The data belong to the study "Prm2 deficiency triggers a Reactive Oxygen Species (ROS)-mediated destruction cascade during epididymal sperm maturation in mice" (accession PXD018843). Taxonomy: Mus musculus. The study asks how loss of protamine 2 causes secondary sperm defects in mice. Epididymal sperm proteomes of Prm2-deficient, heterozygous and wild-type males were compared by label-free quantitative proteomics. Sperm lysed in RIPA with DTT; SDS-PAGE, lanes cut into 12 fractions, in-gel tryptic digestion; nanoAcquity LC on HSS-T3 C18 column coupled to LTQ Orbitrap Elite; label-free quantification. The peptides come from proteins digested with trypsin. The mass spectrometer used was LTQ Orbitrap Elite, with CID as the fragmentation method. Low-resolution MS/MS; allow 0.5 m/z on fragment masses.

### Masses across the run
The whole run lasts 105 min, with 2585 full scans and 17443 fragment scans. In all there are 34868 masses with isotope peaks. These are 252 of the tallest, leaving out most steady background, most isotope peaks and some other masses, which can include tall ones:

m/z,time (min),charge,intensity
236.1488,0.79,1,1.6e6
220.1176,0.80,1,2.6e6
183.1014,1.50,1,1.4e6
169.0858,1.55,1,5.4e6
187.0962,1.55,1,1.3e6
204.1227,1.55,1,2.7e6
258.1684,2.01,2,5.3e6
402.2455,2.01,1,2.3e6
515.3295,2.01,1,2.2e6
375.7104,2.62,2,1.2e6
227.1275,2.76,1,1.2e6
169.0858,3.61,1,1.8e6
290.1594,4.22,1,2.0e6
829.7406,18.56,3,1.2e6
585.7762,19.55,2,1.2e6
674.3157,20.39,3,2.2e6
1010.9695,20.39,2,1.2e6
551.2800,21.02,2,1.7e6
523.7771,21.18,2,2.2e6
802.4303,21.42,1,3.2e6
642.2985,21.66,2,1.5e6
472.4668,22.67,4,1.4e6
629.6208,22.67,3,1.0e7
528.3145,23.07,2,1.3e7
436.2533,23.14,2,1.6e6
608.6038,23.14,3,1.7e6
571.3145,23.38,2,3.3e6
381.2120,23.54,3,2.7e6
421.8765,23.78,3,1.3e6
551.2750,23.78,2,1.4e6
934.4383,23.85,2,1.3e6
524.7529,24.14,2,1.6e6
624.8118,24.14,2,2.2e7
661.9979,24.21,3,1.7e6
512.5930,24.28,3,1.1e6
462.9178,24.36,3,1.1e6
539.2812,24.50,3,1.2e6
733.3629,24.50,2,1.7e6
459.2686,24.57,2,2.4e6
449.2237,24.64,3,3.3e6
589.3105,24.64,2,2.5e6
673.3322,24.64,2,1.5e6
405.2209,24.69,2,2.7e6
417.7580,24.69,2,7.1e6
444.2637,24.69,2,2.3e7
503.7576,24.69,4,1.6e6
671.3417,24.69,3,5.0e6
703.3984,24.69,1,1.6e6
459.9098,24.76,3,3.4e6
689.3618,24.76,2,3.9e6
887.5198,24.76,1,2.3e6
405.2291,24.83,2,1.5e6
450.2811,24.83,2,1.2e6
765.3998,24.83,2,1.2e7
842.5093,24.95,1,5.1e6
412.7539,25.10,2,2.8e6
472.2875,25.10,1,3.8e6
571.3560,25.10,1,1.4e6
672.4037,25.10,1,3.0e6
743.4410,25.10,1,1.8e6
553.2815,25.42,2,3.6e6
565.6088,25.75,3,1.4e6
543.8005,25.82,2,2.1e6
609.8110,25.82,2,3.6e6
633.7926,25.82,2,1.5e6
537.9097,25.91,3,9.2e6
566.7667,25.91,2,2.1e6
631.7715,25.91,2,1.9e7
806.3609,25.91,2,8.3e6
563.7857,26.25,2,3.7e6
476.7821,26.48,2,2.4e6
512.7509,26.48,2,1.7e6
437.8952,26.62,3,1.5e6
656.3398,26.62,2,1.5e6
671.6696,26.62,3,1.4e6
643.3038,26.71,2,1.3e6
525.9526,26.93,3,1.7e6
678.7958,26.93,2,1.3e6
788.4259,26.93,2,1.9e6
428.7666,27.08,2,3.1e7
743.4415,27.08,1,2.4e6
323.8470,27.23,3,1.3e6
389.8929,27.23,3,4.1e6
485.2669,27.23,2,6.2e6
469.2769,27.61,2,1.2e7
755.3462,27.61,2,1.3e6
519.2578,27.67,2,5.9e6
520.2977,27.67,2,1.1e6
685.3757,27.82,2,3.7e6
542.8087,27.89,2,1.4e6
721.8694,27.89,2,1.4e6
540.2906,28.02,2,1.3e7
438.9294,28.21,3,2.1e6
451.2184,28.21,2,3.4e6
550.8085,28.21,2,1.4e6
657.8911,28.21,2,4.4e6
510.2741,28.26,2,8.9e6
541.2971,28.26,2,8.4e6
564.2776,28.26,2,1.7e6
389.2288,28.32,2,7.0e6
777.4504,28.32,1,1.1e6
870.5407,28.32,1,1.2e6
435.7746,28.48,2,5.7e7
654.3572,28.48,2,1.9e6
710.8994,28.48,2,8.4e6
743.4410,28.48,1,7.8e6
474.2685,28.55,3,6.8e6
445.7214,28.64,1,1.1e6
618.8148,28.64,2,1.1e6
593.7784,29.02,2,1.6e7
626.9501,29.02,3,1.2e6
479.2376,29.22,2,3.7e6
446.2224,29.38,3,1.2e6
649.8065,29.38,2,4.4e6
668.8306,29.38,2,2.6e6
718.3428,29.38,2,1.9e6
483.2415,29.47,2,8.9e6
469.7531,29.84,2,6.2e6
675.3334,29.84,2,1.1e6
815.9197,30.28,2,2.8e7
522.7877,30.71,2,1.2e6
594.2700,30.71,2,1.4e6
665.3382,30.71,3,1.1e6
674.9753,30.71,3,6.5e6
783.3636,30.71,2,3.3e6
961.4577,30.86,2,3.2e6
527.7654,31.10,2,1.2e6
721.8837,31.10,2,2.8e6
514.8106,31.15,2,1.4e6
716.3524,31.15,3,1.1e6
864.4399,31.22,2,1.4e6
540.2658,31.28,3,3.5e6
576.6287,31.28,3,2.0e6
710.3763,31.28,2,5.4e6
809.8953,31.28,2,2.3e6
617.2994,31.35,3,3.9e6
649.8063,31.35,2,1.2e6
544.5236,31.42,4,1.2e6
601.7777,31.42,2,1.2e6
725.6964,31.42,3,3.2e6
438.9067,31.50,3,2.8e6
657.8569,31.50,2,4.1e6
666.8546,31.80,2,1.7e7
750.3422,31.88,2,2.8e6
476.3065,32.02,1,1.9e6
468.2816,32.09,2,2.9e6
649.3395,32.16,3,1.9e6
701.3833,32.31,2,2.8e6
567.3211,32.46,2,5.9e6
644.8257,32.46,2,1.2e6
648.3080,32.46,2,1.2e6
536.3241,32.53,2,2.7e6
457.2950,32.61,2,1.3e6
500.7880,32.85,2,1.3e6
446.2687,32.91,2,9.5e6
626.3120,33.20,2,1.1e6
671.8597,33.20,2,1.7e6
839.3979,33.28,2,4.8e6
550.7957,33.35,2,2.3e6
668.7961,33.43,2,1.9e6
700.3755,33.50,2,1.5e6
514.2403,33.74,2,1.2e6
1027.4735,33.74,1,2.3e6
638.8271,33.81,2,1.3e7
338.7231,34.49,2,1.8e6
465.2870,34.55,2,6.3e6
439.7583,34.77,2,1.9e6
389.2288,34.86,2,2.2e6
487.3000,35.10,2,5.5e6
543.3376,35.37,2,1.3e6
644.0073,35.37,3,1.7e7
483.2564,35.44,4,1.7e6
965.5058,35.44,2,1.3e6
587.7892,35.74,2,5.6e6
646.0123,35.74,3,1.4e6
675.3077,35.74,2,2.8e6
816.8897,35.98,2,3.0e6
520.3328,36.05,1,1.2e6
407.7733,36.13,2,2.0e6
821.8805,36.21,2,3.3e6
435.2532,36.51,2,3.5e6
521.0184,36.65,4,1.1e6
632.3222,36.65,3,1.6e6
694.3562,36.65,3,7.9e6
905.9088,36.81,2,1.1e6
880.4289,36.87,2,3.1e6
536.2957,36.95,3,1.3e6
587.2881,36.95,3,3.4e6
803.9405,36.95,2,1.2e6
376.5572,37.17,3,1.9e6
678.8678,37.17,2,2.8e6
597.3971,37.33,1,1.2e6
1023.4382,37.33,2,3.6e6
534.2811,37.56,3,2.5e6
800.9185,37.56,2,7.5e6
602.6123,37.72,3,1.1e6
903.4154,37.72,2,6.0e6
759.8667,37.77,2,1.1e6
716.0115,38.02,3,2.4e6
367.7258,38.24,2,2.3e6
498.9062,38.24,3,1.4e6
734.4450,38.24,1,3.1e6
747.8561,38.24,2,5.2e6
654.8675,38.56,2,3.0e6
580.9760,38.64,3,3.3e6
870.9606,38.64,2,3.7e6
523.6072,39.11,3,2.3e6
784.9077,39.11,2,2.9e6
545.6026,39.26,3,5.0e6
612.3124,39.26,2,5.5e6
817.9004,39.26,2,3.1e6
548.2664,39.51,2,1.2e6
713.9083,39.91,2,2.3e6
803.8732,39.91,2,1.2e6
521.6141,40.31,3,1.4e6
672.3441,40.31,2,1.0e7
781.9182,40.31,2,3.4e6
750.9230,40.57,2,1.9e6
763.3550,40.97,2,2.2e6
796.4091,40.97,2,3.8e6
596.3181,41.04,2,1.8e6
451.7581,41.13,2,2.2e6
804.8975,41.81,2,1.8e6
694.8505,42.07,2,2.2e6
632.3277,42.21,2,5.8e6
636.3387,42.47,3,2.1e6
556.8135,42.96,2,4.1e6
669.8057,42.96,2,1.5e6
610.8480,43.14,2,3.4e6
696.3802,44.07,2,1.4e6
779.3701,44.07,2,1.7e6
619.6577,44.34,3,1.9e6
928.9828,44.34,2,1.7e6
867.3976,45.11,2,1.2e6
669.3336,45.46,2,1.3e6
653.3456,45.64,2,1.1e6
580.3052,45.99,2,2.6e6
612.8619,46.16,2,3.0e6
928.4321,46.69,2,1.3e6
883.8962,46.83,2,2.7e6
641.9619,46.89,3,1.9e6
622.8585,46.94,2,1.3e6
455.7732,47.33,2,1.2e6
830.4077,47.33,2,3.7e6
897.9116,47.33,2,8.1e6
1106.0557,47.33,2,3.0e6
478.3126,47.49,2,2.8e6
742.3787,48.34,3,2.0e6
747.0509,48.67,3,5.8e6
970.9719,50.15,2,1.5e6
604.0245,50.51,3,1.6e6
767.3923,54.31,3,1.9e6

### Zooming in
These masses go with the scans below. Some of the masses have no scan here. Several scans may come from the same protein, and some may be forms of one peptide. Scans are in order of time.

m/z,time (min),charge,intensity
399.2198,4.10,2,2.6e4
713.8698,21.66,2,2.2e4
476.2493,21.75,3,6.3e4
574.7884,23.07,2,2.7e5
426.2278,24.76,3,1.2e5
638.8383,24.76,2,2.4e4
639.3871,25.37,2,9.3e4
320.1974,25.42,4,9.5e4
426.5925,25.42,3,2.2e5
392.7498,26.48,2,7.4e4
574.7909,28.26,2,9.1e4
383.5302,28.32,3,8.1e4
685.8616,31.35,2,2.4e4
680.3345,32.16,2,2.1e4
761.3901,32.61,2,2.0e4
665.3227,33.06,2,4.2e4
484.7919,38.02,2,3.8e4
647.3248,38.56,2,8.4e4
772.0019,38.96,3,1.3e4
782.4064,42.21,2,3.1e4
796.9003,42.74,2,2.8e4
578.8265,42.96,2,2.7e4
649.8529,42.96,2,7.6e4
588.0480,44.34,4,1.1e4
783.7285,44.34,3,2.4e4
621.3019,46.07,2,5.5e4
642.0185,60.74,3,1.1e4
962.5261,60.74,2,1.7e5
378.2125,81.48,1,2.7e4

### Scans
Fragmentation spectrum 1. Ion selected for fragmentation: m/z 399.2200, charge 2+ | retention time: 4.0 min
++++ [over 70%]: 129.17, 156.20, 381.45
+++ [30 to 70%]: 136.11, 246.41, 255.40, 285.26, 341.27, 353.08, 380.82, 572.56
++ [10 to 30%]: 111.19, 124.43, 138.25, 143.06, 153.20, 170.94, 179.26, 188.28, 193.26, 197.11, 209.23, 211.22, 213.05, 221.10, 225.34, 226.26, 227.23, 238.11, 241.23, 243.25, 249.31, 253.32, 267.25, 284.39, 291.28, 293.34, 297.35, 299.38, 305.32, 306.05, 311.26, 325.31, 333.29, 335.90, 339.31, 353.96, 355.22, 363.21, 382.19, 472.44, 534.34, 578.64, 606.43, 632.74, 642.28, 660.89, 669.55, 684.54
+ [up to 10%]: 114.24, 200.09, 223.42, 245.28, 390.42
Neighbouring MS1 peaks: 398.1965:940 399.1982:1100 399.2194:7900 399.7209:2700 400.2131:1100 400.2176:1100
First choice: KPM[+15.9949]VLGH
P(correct): 95%
Source protein: Sorbitol dehydrogenase (Sord, Q64442)
Fragment assignments: 156.20: y1; 572.56: y5; 209.23: b2-NH3; 355.22: b3-H2O; 669.55: y6; 226.26: b2; 472.44: b4; 390.42: prec-H2O²⁺

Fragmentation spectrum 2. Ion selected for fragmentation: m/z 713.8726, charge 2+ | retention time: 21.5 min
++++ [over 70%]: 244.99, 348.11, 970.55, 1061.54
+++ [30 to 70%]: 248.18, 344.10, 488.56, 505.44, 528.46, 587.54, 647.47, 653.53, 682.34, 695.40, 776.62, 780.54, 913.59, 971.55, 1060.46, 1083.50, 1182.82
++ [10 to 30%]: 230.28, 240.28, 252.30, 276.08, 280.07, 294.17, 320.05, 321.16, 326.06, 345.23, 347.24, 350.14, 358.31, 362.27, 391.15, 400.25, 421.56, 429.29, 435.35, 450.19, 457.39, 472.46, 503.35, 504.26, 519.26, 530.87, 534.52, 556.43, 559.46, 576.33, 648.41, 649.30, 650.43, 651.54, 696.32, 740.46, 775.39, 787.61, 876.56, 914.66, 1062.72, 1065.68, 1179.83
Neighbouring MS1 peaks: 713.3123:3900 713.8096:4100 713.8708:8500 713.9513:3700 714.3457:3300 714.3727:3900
First choice: PM[+15.9949]VLGHEAAGTVTK
P(correct): 99%
Source protein: Sorbitol dehydrogenase (Sord, Q64442)
Fragment assignments: 244.99: b2; 970.55: y10; 344.10: b3; 1083.50: y11; 1182.82: y12; 647.47: y7; 913.59: y9; 248.18: y2; 971.55: y10 13C; 776.62: y8; 505.44: y5; 780.54: b7; 429.29: a4; 576.33: y6; 457.39: b4; 1065.68: y11-H2O; 230.28: y2-H2O; 914.66: y9 13C; 648.41: y7 13C; 347.24: y3; 559.46: y6-NH3; 1179.83: b12

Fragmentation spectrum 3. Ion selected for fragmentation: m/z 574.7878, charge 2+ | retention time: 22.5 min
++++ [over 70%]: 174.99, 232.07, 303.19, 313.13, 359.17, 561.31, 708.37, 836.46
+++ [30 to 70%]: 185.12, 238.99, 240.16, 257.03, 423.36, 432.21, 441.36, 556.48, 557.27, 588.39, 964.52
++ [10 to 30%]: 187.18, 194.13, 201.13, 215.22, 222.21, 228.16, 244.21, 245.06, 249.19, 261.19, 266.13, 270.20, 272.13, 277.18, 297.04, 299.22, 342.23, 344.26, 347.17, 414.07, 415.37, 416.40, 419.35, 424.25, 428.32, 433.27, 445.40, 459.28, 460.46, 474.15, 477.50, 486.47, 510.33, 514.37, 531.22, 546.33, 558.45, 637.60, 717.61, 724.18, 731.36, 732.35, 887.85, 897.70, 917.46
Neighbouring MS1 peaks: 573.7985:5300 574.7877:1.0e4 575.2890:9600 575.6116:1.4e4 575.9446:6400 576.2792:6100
First choice: AIQQFEEAGR
P(correct): 99%
Source protein: Hyaluronidase PH-20 (Spam1, P48794)
Fragment assignments: 313.13: b3; 708.37: y6; 303.19: y3; 561.31: y5; 232.07: y2; 836.46: y7; 185.12: b2; 441.36: b4; 432.21: y4; 588.39: b5; 423.36: b4-H2O; 964.52: y8; 917.46: b8; 433.27: y4 13C

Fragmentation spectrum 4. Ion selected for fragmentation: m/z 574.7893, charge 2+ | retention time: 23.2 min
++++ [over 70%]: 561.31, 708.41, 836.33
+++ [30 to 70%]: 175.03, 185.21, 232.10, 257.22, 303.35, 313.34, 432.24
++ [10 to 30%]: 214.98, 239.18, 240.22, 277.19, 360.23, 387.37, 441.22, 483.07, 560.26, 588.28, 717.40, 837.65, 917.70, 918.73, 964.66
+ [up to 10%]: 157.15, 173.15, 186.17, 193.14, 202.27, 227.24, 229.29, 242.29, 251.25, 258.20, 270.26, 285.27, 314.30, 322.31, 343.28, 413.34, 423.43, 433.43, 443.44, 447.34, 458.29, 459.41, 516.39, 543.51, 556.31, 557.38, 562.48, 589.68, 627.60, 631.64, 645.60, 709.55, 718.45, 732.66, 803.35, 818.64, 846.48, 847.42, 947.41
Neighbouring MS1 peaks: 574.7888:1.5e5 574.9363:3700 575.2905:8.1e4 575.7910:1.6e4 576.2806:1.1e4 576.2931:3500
Same precursor as scan 3. Recurring here: scan 3's b8, y2, y3, y4, y5, y6, y7 and y8.
First choice: AIQQFEEAGR
P(correct): 99%
Source protein: Hyaluronidase PH-20 (Spam1, P48794)
Fragment assignments: 561.31: y5; 836.33: y7; 708.41: y6; 303.35: y3; 313.34: b3; 232.10: y2; 432.24: y4; 185.21: b2; 175.03: y1; 588.28: b5; 441.22: b4; 483.07: y8²⁺; 717.40: b6; 964.66: y8; 560.26: a5; 917.70: b8; 562.48: y5 13C; 709.55: y6 13C; 947.41: y8-NH3; 413.34: a4; 846.48: b7; 718.45: b6 13C; 433.43: y4 13C

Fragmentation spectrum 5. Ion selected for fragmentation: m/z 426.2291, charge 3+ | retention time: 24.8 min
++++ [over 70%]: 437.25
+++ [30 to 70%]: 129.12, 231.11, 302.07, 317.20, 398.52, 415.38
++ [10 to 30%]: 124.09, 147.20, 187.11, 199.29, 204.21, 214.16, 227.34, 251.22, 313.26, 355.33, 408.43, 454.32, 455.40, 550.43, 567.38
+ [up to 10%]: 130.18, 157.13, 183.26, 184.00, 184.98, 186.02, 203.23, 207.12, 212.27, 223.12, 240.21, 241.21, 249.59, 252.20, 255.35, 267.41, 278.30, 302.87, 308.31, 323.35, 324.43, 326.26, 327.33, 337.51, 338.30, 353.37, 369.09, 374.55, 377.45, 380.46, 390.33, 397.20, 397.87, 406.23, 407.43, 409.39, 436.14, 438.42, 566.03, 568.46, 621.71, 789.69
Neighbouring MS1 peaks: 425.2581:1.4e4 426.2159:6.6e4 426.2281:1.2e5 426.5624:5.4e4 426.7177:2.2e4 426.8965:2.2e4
First choice: KFM[+15.9949]EGTLHLGK
P(correct): 99%
Source protein: Hyaluronidase PH-20 (Spam1, P48794)
Fragment assignments: 437.25: y4-NH3; 129.12: y1-H2O; 317.20: y3; 454.32: y4; 147.20: y1; 204.21: y2; 567.38: y5; 187.11: y2-NH3; 455.40: y4 13C; 568.46: y5 13C; 406.23: b3-NH3; 438.42: y4-NH3 13C

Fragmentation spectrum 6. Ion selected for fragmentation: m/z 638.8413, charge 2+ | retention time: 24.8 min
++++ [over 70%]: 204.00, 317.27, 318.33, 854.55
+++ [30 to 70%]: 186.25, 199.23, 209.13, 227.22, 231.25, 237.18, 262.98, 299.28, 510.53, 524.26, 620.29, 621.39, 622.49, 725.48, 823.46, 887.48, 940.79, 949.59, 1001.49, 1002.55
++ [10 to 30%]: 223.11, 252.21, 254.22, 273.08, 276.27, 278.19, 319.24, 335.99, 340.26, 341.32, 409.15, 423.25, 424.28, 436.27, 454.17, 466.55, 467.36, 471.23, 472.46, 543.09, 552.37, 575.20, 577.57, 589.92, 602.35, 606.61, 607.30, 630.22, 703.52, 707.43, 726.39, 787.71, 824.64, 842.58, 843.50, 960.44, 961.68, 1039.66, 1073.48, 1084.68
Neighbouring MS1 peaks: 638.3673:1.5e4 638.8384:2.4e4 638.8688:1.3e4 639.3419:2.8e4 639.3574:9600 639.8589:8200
First choice: KFM[+15.9949]EGTLHLGK
P(correct): 99%
Source protein: Hyaluronidase PH-20 (Spam1, P48794)
Fragment assignments: 317.27: y3; 854.55: y8; 823.46: b7; 1001.49: y9; 524.26: a4; 299.28: y3-H2O; 725.48: y7; 186.25: y2-H2O; 276.27: b2; 423.25: b3; 436.27: y4-H2O; 1073.48: b9; 552.37: b4; 960.44: b8; 707.43: y7-H2O; 824.64: b7 13C

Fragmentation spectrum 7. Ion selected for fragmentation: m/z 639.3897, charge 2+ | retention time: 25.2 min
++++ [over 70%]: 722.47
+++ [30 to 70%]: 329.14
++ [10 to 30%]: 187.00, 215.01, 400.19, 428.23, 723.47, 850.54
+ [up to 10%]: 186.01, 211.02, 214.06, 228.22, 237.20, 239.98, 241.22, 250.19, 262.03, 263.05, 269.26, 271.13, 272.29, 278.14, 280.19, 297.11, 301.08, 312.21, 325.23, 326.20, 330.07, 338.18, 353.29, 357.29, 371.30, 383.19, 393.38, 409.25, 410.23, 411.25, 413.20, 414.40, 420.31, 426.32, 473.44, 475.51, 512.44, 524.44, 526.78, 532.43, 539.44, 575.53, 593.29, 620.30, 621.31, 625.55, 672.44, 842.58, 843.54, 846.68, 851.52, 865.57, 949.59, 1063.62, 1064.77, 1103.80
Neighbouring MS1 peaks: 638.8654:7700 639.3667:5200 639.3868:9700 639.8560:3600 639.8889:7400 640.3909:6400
First choice: TLNVKPLVTHR
P(correct): 99%
Source protein: Sorbitol dehydrogenase (Sord, Q64442)
Fragment assignments: 722.47: y6; 329.14: b3; 850.54: y7; 723.47: y6 13C; 215.01: b2; 428.23: b4; 400.19: a4; 187.00: a2; 851.52: y7 13C; 413.20: y3; 411.25: b4-NH3; 410.23: b4-H2O; 301.08: a3; 539.44: b5-NH3; 865.57: b8; 1063.62: y9; 1064.77: y9 13C

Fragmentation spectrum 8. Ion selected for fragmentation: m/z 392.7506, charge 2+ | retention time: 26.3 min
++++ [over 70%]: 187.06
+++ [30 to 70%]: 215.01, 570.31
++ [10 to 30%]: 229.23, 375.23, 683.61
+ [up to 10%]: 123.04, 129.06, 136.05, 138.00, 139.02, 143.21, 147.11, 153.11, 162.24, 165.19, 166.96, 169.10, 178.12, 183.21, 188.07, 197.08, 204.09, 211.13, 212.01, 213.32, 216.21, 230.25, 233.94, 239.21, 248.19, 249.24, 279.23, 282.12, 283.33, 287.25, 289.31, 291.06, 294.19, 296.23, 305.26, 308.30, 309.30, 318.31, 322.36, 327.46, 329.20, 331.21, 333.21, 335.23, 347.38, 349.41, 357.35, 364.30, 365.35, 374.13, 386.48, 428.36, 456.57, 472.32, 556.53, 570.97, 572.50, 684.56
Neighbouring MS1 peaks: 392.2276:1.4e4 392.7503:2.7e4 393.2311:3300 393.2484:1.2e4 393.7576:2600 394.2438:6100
Against scan 7, the neutral mass is about 493.28 Da lighter. The peaks in common include that scan's b2, b3 and b4. Moved by the same mass: scan 7's y6 to 229.23 (y2 here), y7 to 357.35 (y3 here), y9 to 570.31 (y5 here).
First choice: TLNVKPL
P(correct): 99%
Source protein: Sorbitol dehydrogenase (Sord, Q64442)
Fragment assignments: 187.06: a2; 570.31: y5; 215.01: b2; 229.23: y2; 683.61: y6; 211.13: y2-H2O; 357.35: y3; 329.20: b3; 428.36: b4; 684.56: y6 13C

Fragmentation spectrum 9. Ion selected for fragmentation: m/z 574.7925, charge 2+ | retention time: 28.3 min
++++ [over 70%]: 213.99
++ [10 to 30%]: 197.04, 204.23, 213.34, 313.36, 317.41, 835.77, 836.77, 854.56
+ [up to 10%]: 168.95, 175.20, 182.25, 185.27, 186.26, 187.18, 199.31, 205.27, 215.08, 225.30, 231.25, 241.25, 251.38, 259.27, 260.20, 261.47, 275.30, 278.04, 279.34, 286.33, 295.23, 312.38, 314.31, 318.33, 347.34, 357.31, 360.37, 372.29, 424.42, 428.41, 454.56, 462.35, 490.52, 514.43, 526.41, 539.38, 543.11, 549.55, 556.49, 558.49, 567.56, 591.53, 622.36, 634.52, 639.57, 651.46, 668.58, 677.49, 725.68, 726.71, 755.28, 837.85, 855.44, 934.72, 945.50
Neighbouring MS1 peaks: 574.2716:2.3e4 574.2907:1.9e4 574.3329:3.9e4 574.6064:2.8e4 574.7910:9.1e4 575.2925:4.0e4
Compared with scan 5, this peptide measures about 128.10 Da lighter. Shared peaks include scan 5's y2, y3, y4 and y5.
First choice: FM[+15.9949]EGTLHLGK
P(correct): 99%
Source protein: Hyaluronidase PH-20 (Spam1, P48794)
Fragment assignments: 317.41: y3; 854.56: y8; 204.23: y2; 725.68: y7; 295.23: b2; 945.50: b8; 677.49: b6-H2O; 567.56: y5; 454.56: y4; 726.71: y7 13C; 668.58: y6; 855.44: y8 13C; 424.42: b3

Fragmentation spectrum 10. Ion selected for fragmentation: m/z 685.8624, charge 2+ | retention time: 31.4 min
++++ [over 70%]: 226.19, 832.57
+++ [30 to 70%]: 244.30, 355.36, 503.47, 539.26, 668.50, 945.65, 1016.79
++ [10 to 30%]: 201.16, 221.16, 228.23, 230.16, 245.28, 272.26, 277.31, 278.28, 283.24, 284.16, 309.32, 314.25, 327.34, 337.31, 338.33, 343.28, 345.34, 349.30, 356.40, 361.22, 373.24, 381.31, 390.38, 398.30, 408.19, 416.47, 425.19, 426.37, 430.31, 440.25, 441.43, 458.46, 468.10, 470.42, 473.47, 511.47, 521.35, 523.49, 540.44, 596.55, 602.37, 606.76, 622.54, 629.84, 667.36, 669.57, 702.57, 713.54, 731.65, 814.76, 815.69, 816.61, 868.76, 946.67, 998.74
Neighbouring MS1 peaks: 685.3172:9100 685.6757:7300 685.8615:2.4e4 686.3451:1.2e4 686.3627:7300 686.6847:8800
First choice: PGAEALTEVSATPK
P(correct): 90%
Fragment assignments: 832.57: y8; 226.19: b3; 539.26: b6; 945.65: y9; 244.30: y2; 355.36: b4; 503.47: y5; 1016.79: y10; 602.37: y6; 426.37: b5; 731.65: y7; 511.47: a6; 337.31: b4-H2O; 327.34: a4 or y3-H2O; 946.67: y9 13C; 416.47: y4; 713.54: y7-H2O; 345.34: y3; 540.44: b6 13C; 398.30: a5 or y4-H2O; 473.47: y9²⁺; 521.35: b6-H2O; 622.54: b7-H2O

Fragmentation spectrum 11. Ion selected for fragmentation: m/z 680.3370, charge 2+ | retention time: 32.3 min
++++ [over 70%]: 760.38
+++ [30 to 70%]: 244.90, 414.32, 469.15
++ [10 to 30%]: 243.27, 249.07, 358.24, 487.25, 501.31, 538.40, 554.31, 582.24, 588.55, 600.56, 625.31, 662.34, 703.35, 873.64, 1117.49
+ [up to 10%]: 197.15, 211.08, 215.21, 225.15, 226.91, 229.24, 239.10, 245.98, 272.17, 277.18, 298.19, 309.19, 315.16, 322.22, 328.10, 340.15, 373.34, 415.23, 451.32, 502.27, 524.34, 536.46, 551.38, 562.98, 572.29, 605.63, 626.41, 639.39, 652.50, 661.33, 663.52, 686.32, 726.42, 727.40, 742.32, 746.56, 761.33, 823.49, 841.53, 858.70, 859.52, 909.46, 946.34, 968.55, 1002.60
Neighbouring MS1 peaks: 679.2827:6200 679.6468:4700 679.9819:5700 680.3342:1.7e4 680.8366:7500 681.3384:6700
First choice: EIDEIGDSSPGLK
P(correct): 99%
Source protein: Doublecortin domain-containing protein 2C (Dcdc2c, Q9D1B8)
Fragment assignments: 760.38: y8; 414.32: y4; 469.15: b4-H2O; 582.24: b5-H2O; 358.24: b3; 588.55: y6; 487.25: b4; 501.31: y5; 873.64: y9; 703.35: y7; 243.27: b2; 600.56: b5; 1117.49: y11; 761.33: y8 13C; 841.53: b8-H2O; 215.21: a2; 572.29: a5; 340.15: b3-H2O; 225.15: b2-H2O; 639.39: b6-H2O; 946.34: b9; 742.32: y8-H2O; 1002.60: y10; 502.27: y5 13C; 686.32: y7-NH3; 415.23: y4 13C

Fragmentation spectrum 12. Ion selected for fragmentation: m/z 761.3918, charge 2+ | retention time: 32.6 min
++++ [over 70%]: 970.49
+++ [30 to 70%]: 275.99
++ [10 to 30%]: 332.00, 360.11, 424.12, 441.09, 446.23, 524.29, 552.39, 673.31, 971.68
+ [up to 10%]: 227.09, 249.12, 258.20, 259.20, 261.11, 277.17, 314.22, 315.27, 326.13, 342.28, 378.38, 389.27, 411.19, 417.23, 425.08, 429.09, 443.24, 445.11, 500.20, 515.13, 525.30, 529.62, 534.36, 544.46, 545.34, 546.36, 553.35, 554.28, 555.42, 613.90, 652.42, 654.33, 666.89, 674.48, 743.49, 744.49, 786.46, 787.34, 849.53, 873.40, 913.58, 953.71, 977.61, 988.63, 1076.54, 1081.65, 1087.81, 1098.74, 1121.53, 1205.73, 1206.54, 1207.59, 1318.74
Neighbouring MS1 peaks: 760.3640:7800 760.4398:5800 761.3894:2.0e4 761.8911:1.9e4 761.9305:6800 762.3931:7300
First choice: YLM[+15.9949]QPSLQVNQGK
P(correct): 99%
Source protein: Glutathione S-transferase LANCL1 (Lancl1, O89112)
Fragment assignments: 970.49: y9; 971.68: y9 13C; 446.23: y4; 552.39: b4; 424.12: b3; 673.31: y6; 332.00: y3; 524.29: a4; 1098.74: y10; 545.34: y5; 849.53: b7; 249.12: a2; 314.22: y3-H2O; 873.40: y8; 1081.65: y10-NH3; 1076.54: b9; 534.36: b4-H2O; 259.20: b2-H2O; 786.46: y7; 425.08: b3 13C; 977.61: b8; 674.48: y6 13C; 1318.74: b11; 553.35: b4 13C; 546.36: y5 13C

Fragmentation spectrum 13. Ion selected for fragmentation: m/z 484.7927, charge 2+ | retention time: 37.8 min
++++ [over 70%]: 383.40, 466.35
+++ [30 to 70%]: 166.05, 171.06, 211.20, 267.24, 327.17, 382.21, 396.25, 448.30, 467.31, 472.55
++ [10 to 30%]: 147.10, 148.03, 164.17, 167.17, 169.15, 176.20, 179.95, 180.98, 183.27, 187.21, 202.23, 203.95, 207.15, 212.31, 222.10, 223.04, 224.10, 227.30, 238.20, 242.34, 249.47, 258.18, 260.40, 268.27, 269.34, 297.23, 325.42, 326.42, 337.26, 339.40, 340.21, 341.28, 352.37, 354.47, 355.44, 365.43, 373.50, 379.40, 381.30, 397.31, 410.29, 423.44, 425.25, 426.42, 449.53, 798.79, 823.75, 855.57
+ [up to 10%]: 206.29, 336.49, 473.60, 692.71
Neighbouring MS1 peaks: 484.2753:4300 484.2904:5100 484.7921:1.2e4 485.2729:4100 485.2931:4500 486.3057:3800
First choice: LGPNDVLLK
P(correct): 90%
Source protein: Sorbitol dehydrogenase (Sord, Q64442)
Fragment assignments: 171.06: b2; 472.55: y4; 382.21: b4; 147.10: y1; 260.40: y2; 373.50: y3; 855.57: y8; 242.34: y2-H2O; 473.60: y4 13C

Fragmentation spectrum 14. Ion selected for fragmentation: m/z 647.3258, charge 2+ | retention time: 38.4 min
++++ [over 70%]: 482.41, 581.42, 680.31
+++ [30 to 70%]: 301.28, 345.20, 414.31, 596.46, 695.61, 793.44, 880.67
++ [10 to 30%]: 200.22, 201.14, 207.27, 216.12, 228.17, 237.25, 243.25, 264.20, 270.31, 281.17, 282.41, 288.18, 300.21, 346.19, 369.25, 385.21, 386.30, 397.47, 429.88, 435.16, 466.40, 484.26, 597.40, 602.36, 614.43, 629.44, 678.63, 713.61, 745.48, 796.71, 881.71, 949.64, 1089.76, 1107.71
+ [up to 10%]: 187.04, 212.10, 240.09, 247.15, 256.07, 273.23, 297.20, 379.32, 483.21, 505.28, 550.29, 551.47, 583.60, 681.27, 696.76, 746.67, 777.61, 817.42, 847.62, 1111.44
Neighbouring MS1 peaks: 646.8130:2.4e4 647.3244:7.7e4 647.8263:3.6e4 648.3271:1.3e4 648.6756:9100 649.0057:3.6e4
First choice: GENLSLVVHGPGD
P(correct): 99%
Source protein: Sorbitol dehydrogenase (Sord, Q64442)
Fragment assignments: 482.41: y5; 581.42: y6; 680.31: y7; 301.28: b3; 880.67: y9; 345.20: y4; 596.46: b6-H2O; 414.31: b4; 695.61: b7-H2O; 793.44: y8; 386.30: a4; 614.43: b6; 949.64: b9; 713.61: b7; 484.26: b5-NH3; 397.47: y8²⁺ or b4-NH3; 1107.71: y11; 288.18: y3; 881.71: y9 13C; 270.31: y3-H2O; 187.04: b2; 696.76: b7-H2O 13C; 681.27: y7 13C; 273.23: a3

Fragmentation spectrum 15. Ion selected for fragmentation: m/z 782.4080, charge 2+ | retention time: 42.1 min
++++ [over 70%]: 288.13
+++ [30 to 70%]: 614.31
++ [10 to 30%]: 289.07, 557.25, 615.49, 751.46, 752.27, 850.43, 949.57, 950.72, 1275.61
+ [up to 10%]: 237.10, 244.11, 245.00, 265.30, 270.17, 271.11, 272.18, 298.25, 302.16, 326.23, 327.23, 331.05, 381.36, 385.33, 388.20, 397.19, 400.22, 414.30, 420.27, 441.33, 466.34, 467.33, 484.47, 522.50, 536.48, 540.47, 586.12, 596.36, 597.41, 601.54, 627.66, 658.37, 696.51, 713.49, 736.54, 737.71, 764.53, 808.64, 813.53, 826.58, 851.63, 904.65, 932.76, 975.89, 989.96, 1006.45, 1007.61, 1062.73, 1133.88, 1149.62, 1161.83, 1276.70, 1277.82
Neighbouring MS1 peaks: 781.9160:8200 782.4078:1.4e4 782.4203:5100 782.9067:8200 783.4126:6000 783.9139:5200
First choice: GEN[+0.9840]LSLVVHGPGDIR
P(correct): 90%
Source protein: Sorbitol dehydrogenase (Sord, Q64442)
Fragment assignments: 288.13: y2; 614.31: y6; 751.46: y7; 950.72: b9; 949.57: y9; 850.43: y8; 752.27: y7 13C; 557.25: y5; 851.63: y8 13C; 1149.62: y11; 1062.73: y10; 696.51: b7-H2O; 813.53: b8; 397.19: b4-H2O; 1007.61: b10; 596.36: y6-H2O; 385.33: y3-H2O; 1161.83: b12; 302.16: b3; 270.17: y2-H2O

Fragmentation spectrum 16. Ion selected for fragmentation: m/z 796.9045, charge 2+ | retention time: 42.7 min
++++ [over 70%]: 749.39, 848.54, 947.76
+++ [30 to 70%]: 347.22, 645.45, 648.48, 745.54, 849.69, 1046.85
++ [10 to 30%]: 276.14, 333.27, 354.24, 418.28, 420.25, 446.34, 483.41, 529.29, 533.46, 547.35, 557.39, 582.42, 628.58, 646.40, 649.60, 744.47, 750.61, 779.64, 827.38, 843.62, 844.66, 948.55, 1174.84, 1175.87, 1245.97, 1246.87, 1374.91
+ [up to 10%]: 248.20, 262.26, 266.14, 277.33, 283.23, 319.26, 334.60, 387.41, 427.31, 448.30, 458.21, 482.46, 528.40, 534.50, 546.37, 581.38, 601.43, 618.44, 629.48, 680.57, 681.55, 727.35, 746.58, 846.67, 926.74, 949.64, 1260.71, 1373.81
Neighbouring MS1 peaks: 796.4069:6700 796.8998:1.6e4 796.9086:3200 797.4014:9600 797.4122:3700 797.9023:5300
First choice: AM[+15.9949]GAAQ[+0.9840]VVVTDLSASR
P(correct): 85%
Other possibilities: AM[+15.9949]GAAQVVVTDLSASR via the M+1 peak [10%]
Source protein: Sorbitol dehydrogenase (Sord, Q64442)
Fragment assignments for the first candidate: 947.76: y9; 848.54: y8; 749.39: y7; 347.22: b4; 1046.85: y10; 745.54: b8; 849.69: y8 13C; 648.48: y6; 420.25: y4; 533.46: y5; 276.14: b3; 333.27: y3; 418.28: b5; 529.29: b6-H2O; 827.38: b9-NH3; 1246.87: y12; 547.35: b6; 1374.91: y14; 746.58: b8 13C; 248.20: a3; 262.26: y2; 727.35: b8-H2O; 534.50: y5 13C; 618.44: a7; 319.26: a4; 1260.71: b13

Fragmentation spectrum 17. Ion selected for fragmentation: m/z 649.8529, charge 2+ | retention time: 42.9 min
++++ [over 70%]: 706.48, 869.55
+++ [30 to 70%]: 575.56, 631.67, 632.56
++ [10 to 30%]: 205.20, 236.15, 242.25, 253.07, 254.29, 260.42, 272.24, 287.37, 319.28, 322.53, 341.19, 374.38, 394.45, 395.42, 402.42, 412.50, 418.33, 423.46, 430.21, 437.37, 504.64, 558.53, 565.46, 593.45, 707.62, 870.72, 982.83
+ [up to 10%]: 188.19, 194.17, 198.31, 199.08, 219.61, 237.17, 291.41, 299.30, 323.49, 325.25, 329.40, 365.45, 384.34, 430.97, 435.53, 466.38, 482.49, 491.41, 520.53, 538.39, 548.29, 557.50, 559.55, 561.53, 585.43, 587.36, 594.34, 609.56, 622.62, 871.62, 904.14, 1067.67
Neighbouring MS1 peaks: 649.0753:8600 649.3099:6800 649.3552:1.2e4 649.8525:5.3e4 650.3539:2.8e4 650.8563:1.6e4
First choice: ASTGLYPSVYLK
P(correct): 99%
Source protein: Hyaluronidase PH-20 (Spam1, P48794)
Fragment assignments: 706.48: y6; 869.55: y7; 575.56: b6-H2O; 423.46: y3; 593.45: b6; 260.42: y2; 870.72: y7 13C; 430.21: b5; 242.25: b3-H2O or y2-H2O; 412.50: b5-H2O; 707.62: y6 13C; 982.83: y8; 402.42: a5; 299.30: b4-H2O; 594.34: b6 13C; 520.53: y9²⁺; 609.56: y5; 435.53: y7²⁺

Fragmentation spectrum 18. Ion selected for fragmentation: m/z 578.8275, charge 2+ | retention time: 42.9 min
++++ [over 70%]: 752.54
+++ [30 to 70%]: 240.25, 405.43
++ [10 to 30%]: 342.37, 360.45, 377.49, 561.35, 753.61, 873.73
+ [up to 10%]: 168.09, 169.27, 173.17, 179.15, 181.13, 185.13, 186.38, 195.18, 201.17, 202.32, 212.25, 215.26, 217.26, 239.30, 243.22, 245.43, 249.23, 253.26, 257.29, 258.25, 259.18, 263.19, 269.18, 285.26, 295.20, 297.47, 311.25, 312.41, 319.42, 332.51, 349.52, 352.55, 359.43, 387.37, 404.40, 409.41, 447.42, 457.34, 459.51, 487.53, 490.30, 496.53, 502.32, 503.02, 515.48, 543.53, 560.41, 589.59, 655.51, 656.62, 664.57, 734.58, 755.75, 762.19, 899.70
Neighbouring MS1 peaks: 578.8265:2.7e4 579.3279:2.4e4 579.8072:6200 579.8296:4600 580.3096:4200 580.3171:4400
First choice: GTVFPPGVNLR
P(correct): 95%
Source protein: GLIPR1-like protein 2 (Glipr1l2, Q9CQ35)
Fragment assignments: 752.54: y7; 405.43: b4; 240.25: b3-H2O; 753.61: y7 13C; 258.25: b3; 387.37: b4-H2O; 502.32: b5; 655.51: y6; 899.70: y8; 656.62: y6 13C

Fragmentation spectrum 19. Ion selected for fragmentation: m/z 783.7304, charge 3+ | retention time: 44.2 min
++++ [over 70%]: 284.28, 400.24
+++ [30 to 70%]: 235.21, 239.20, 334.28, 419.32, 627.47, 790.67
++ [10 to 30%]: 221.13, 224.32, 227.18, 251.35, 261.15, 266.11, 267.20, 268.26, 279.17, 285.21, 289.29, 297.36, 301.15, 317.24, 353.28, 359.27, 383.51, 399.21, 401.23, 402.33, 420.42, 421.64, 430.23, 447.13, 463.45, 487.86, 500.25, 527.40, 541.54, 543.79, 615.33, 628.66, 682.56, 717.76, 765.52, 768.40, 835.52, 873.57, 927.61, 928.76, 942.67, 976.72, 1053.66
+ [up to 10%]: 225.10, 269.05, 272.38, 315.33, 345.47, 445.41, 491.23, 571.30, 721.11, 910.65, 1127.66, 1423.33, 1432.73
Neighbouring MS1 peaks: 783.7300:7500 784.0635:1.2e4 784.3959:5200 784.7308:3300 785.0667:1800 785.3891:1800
First choice: LGLYPHIDANQAEHYGGIPQR
P(correct): 99%
Source protein: Hyaluronidase PH-20 (Spam1, P48794)
Fragment assignments: 400.24: y3; 284.28: b3; 419.32: y11³⁺ or a4; 627.47: y6; 790.67: y7; 927.61: y8; 401.23: y3 13C; 928.76: y8 13C; 1127.66: y10; 721.11: y13²⁺

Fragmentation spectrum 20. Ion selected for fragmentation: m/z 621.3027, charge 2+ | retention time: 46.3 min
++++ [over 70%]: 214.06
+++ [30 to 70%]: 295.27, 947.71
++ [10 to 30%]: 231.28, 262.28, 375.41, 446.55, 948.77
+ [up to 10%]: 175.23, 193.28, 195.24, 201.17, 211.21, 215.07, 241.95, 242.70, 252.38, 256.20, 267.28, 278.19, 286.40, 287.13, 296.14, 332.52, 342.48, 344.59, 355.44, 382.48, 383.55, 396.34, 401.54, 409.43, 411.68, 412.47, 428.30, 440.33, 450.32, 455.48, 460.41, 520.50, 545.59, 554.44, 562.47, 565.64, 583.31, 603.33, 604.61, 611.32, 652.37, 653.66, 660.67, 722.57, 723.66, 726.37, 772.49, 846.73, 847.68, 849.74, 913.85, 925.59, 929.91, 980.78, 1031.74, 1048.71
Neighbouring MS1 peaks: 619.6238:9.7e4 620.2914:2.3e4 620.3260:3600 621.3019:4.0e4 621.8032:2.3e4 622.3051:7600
First choice: FM[+15.9949]TWDVALSR
P(correct): 99%
Source protein: GLIPR1-like protein 2 (Glipr1l2, Q9CQ35)
Fragment assignments: 295.27: b2; 947.71: y8; 262.28: y2; 375.41: y3; 446.55: y4; 948.77: y8 13C; 396.34: b3; 267.28: a2; 545.59: y5; 980.78: b8; 554.44: a4; 175.23: y1

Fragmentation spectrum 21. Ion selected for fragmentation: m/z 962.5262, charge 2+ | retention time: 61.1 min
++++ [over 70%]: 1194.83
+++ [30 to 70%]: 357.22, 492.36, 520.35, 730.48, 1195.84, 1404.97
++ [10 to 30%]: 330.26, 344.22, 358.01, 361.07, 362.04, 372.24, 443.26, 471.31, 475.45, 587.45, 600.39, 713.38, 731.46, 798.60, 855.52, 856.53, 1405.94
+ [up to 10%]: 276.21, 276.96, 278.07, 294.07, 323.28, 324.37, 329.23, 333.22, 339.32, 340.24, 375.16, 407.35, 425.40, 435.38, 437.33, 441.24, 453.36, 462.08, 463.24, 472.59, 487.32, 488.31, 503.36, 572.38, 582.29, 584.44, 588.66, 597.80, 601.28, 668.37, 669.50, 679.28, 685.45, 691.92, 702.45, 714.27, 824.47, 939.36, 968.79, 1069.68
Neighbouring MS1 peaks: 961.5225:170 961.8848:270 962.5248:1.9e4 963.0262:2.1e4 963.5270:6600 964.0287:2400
First choice: LENYPIPELGPNDVLLK
P(correct): 99%
Source protein: Sorbitol dehydrogenase (Sord, Q64442)
Fragment assignments: 1194.83: y11; 357.22: b3; 1195.84: y11 13C; 730.48: b6; 1404.97: y13; 492.36: a4; 520.35: b4; 713.38: b6-NH3; 1405.94: y13 13C; 731.46: b6 13C; 855.52: y8; 587.45: y5; 798.60: y7; 600.39: b5-NH3; 329.23: a3; 340.24: b3-NH3; 968.79: y9; 339.32: b3-H2O; 472.59: y4; 714.27: b6-NH3 13C; 601.28: b5-NH3 13C; 702.45: a6; 503.36: b4-NH3; 1069.68: b9

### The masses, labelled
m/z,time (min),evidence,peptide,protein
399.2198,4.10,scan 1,KPM[+15.9949]VLGH,Sord
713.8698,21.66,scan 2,PM[+15.9949]VLGHEAAGTVTK,Sord
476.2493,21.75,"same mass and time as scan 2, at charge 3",PM[+15.9949]VLGHEAAGTVTK,Sord
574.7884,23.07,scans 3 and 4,AIQQFEEAGR,Spam1
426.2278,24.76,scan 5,KFM[+15.9949]EGTLHLGK,Spam1
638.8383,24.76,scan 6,KFM[+15.9949]EGTLHLGK,Spam1
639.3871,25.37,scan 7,TLNVKPLVTHR,Sord
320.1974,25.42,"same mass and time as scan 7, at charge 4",TLNVKPLVTHR,Sord
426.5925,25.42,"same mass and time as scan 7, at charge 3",TLNVKPLVTHR,Sord
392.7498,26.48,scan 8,TLNVKPL,Sord
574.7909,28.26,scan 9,FM[+15.9949]EGTLHLGK,Spam1
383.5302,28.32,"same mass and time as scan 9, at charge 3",FM[+15.9949]EGTLHLGK,Spam1
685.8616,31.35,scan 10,PGAEALTEVSATPK,-
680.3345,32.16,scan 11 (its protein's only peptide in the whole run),EIDEIGDSSPGLK,Dcdc2c (rests on one peptide)
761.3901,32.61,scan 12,YLM[+15.9949]QPSLQVNQGK,Lancl1
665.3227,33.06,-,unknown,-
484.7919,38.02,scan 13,LGPNDVLLK,Sord
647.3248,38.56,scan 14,GENLSLVVHGPGD,Sord
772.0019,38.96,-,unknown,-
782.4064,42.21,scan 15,GEN[+0.9840]LSLVVHGPGDIR,Sord
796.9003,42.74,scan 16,AM[+15.9949]GAAQ[+0.9840]VVVTDLSASR,Sord
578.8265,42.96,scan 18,GTVFPPGVNLR,Glipr1l2
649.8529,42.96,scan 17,ASTGLYPSVYLK,Spam1
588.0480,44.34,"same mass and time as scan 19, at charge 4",LGLYPHIDANQAEHYGGIPQR,Spam1
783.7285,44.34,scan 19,LGLYPHIDANQAEHYGGIPQR,Spam1
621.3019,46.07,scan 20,FM[+15.9949]TWDVALSR,Glipr1l2
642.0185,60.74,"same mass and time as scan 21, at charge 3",LENYPIPELGPNDVLLK,Sord
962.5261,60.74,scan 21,LENYPIPELGPNDVLLK,Sord
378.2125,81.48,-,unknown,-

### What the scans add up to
- Scans 1, 2, 7, 8, 13, 14, 15, 16 and 21: 9 peptides of Sorbitol dehydrogenase (Sord, Q64442). These scans cover residues 7-38, 64-78, 194-209 and 315-325 of its 357 residues.
- Scans 3, 4, 5, 6, 9, 17 and 19: 5 peptides of Hyaluronidase PH-20 (Spam1, P48794). These scans cover residues 96-116, 187-207 and 254-265 of its 512 residues.
- Scans 18 and 20: 2 peptides of GLIPR1-like protein 2 (Glipr1l2, Q9CQ35). These scans cover residues 63-83 of its 332 residues.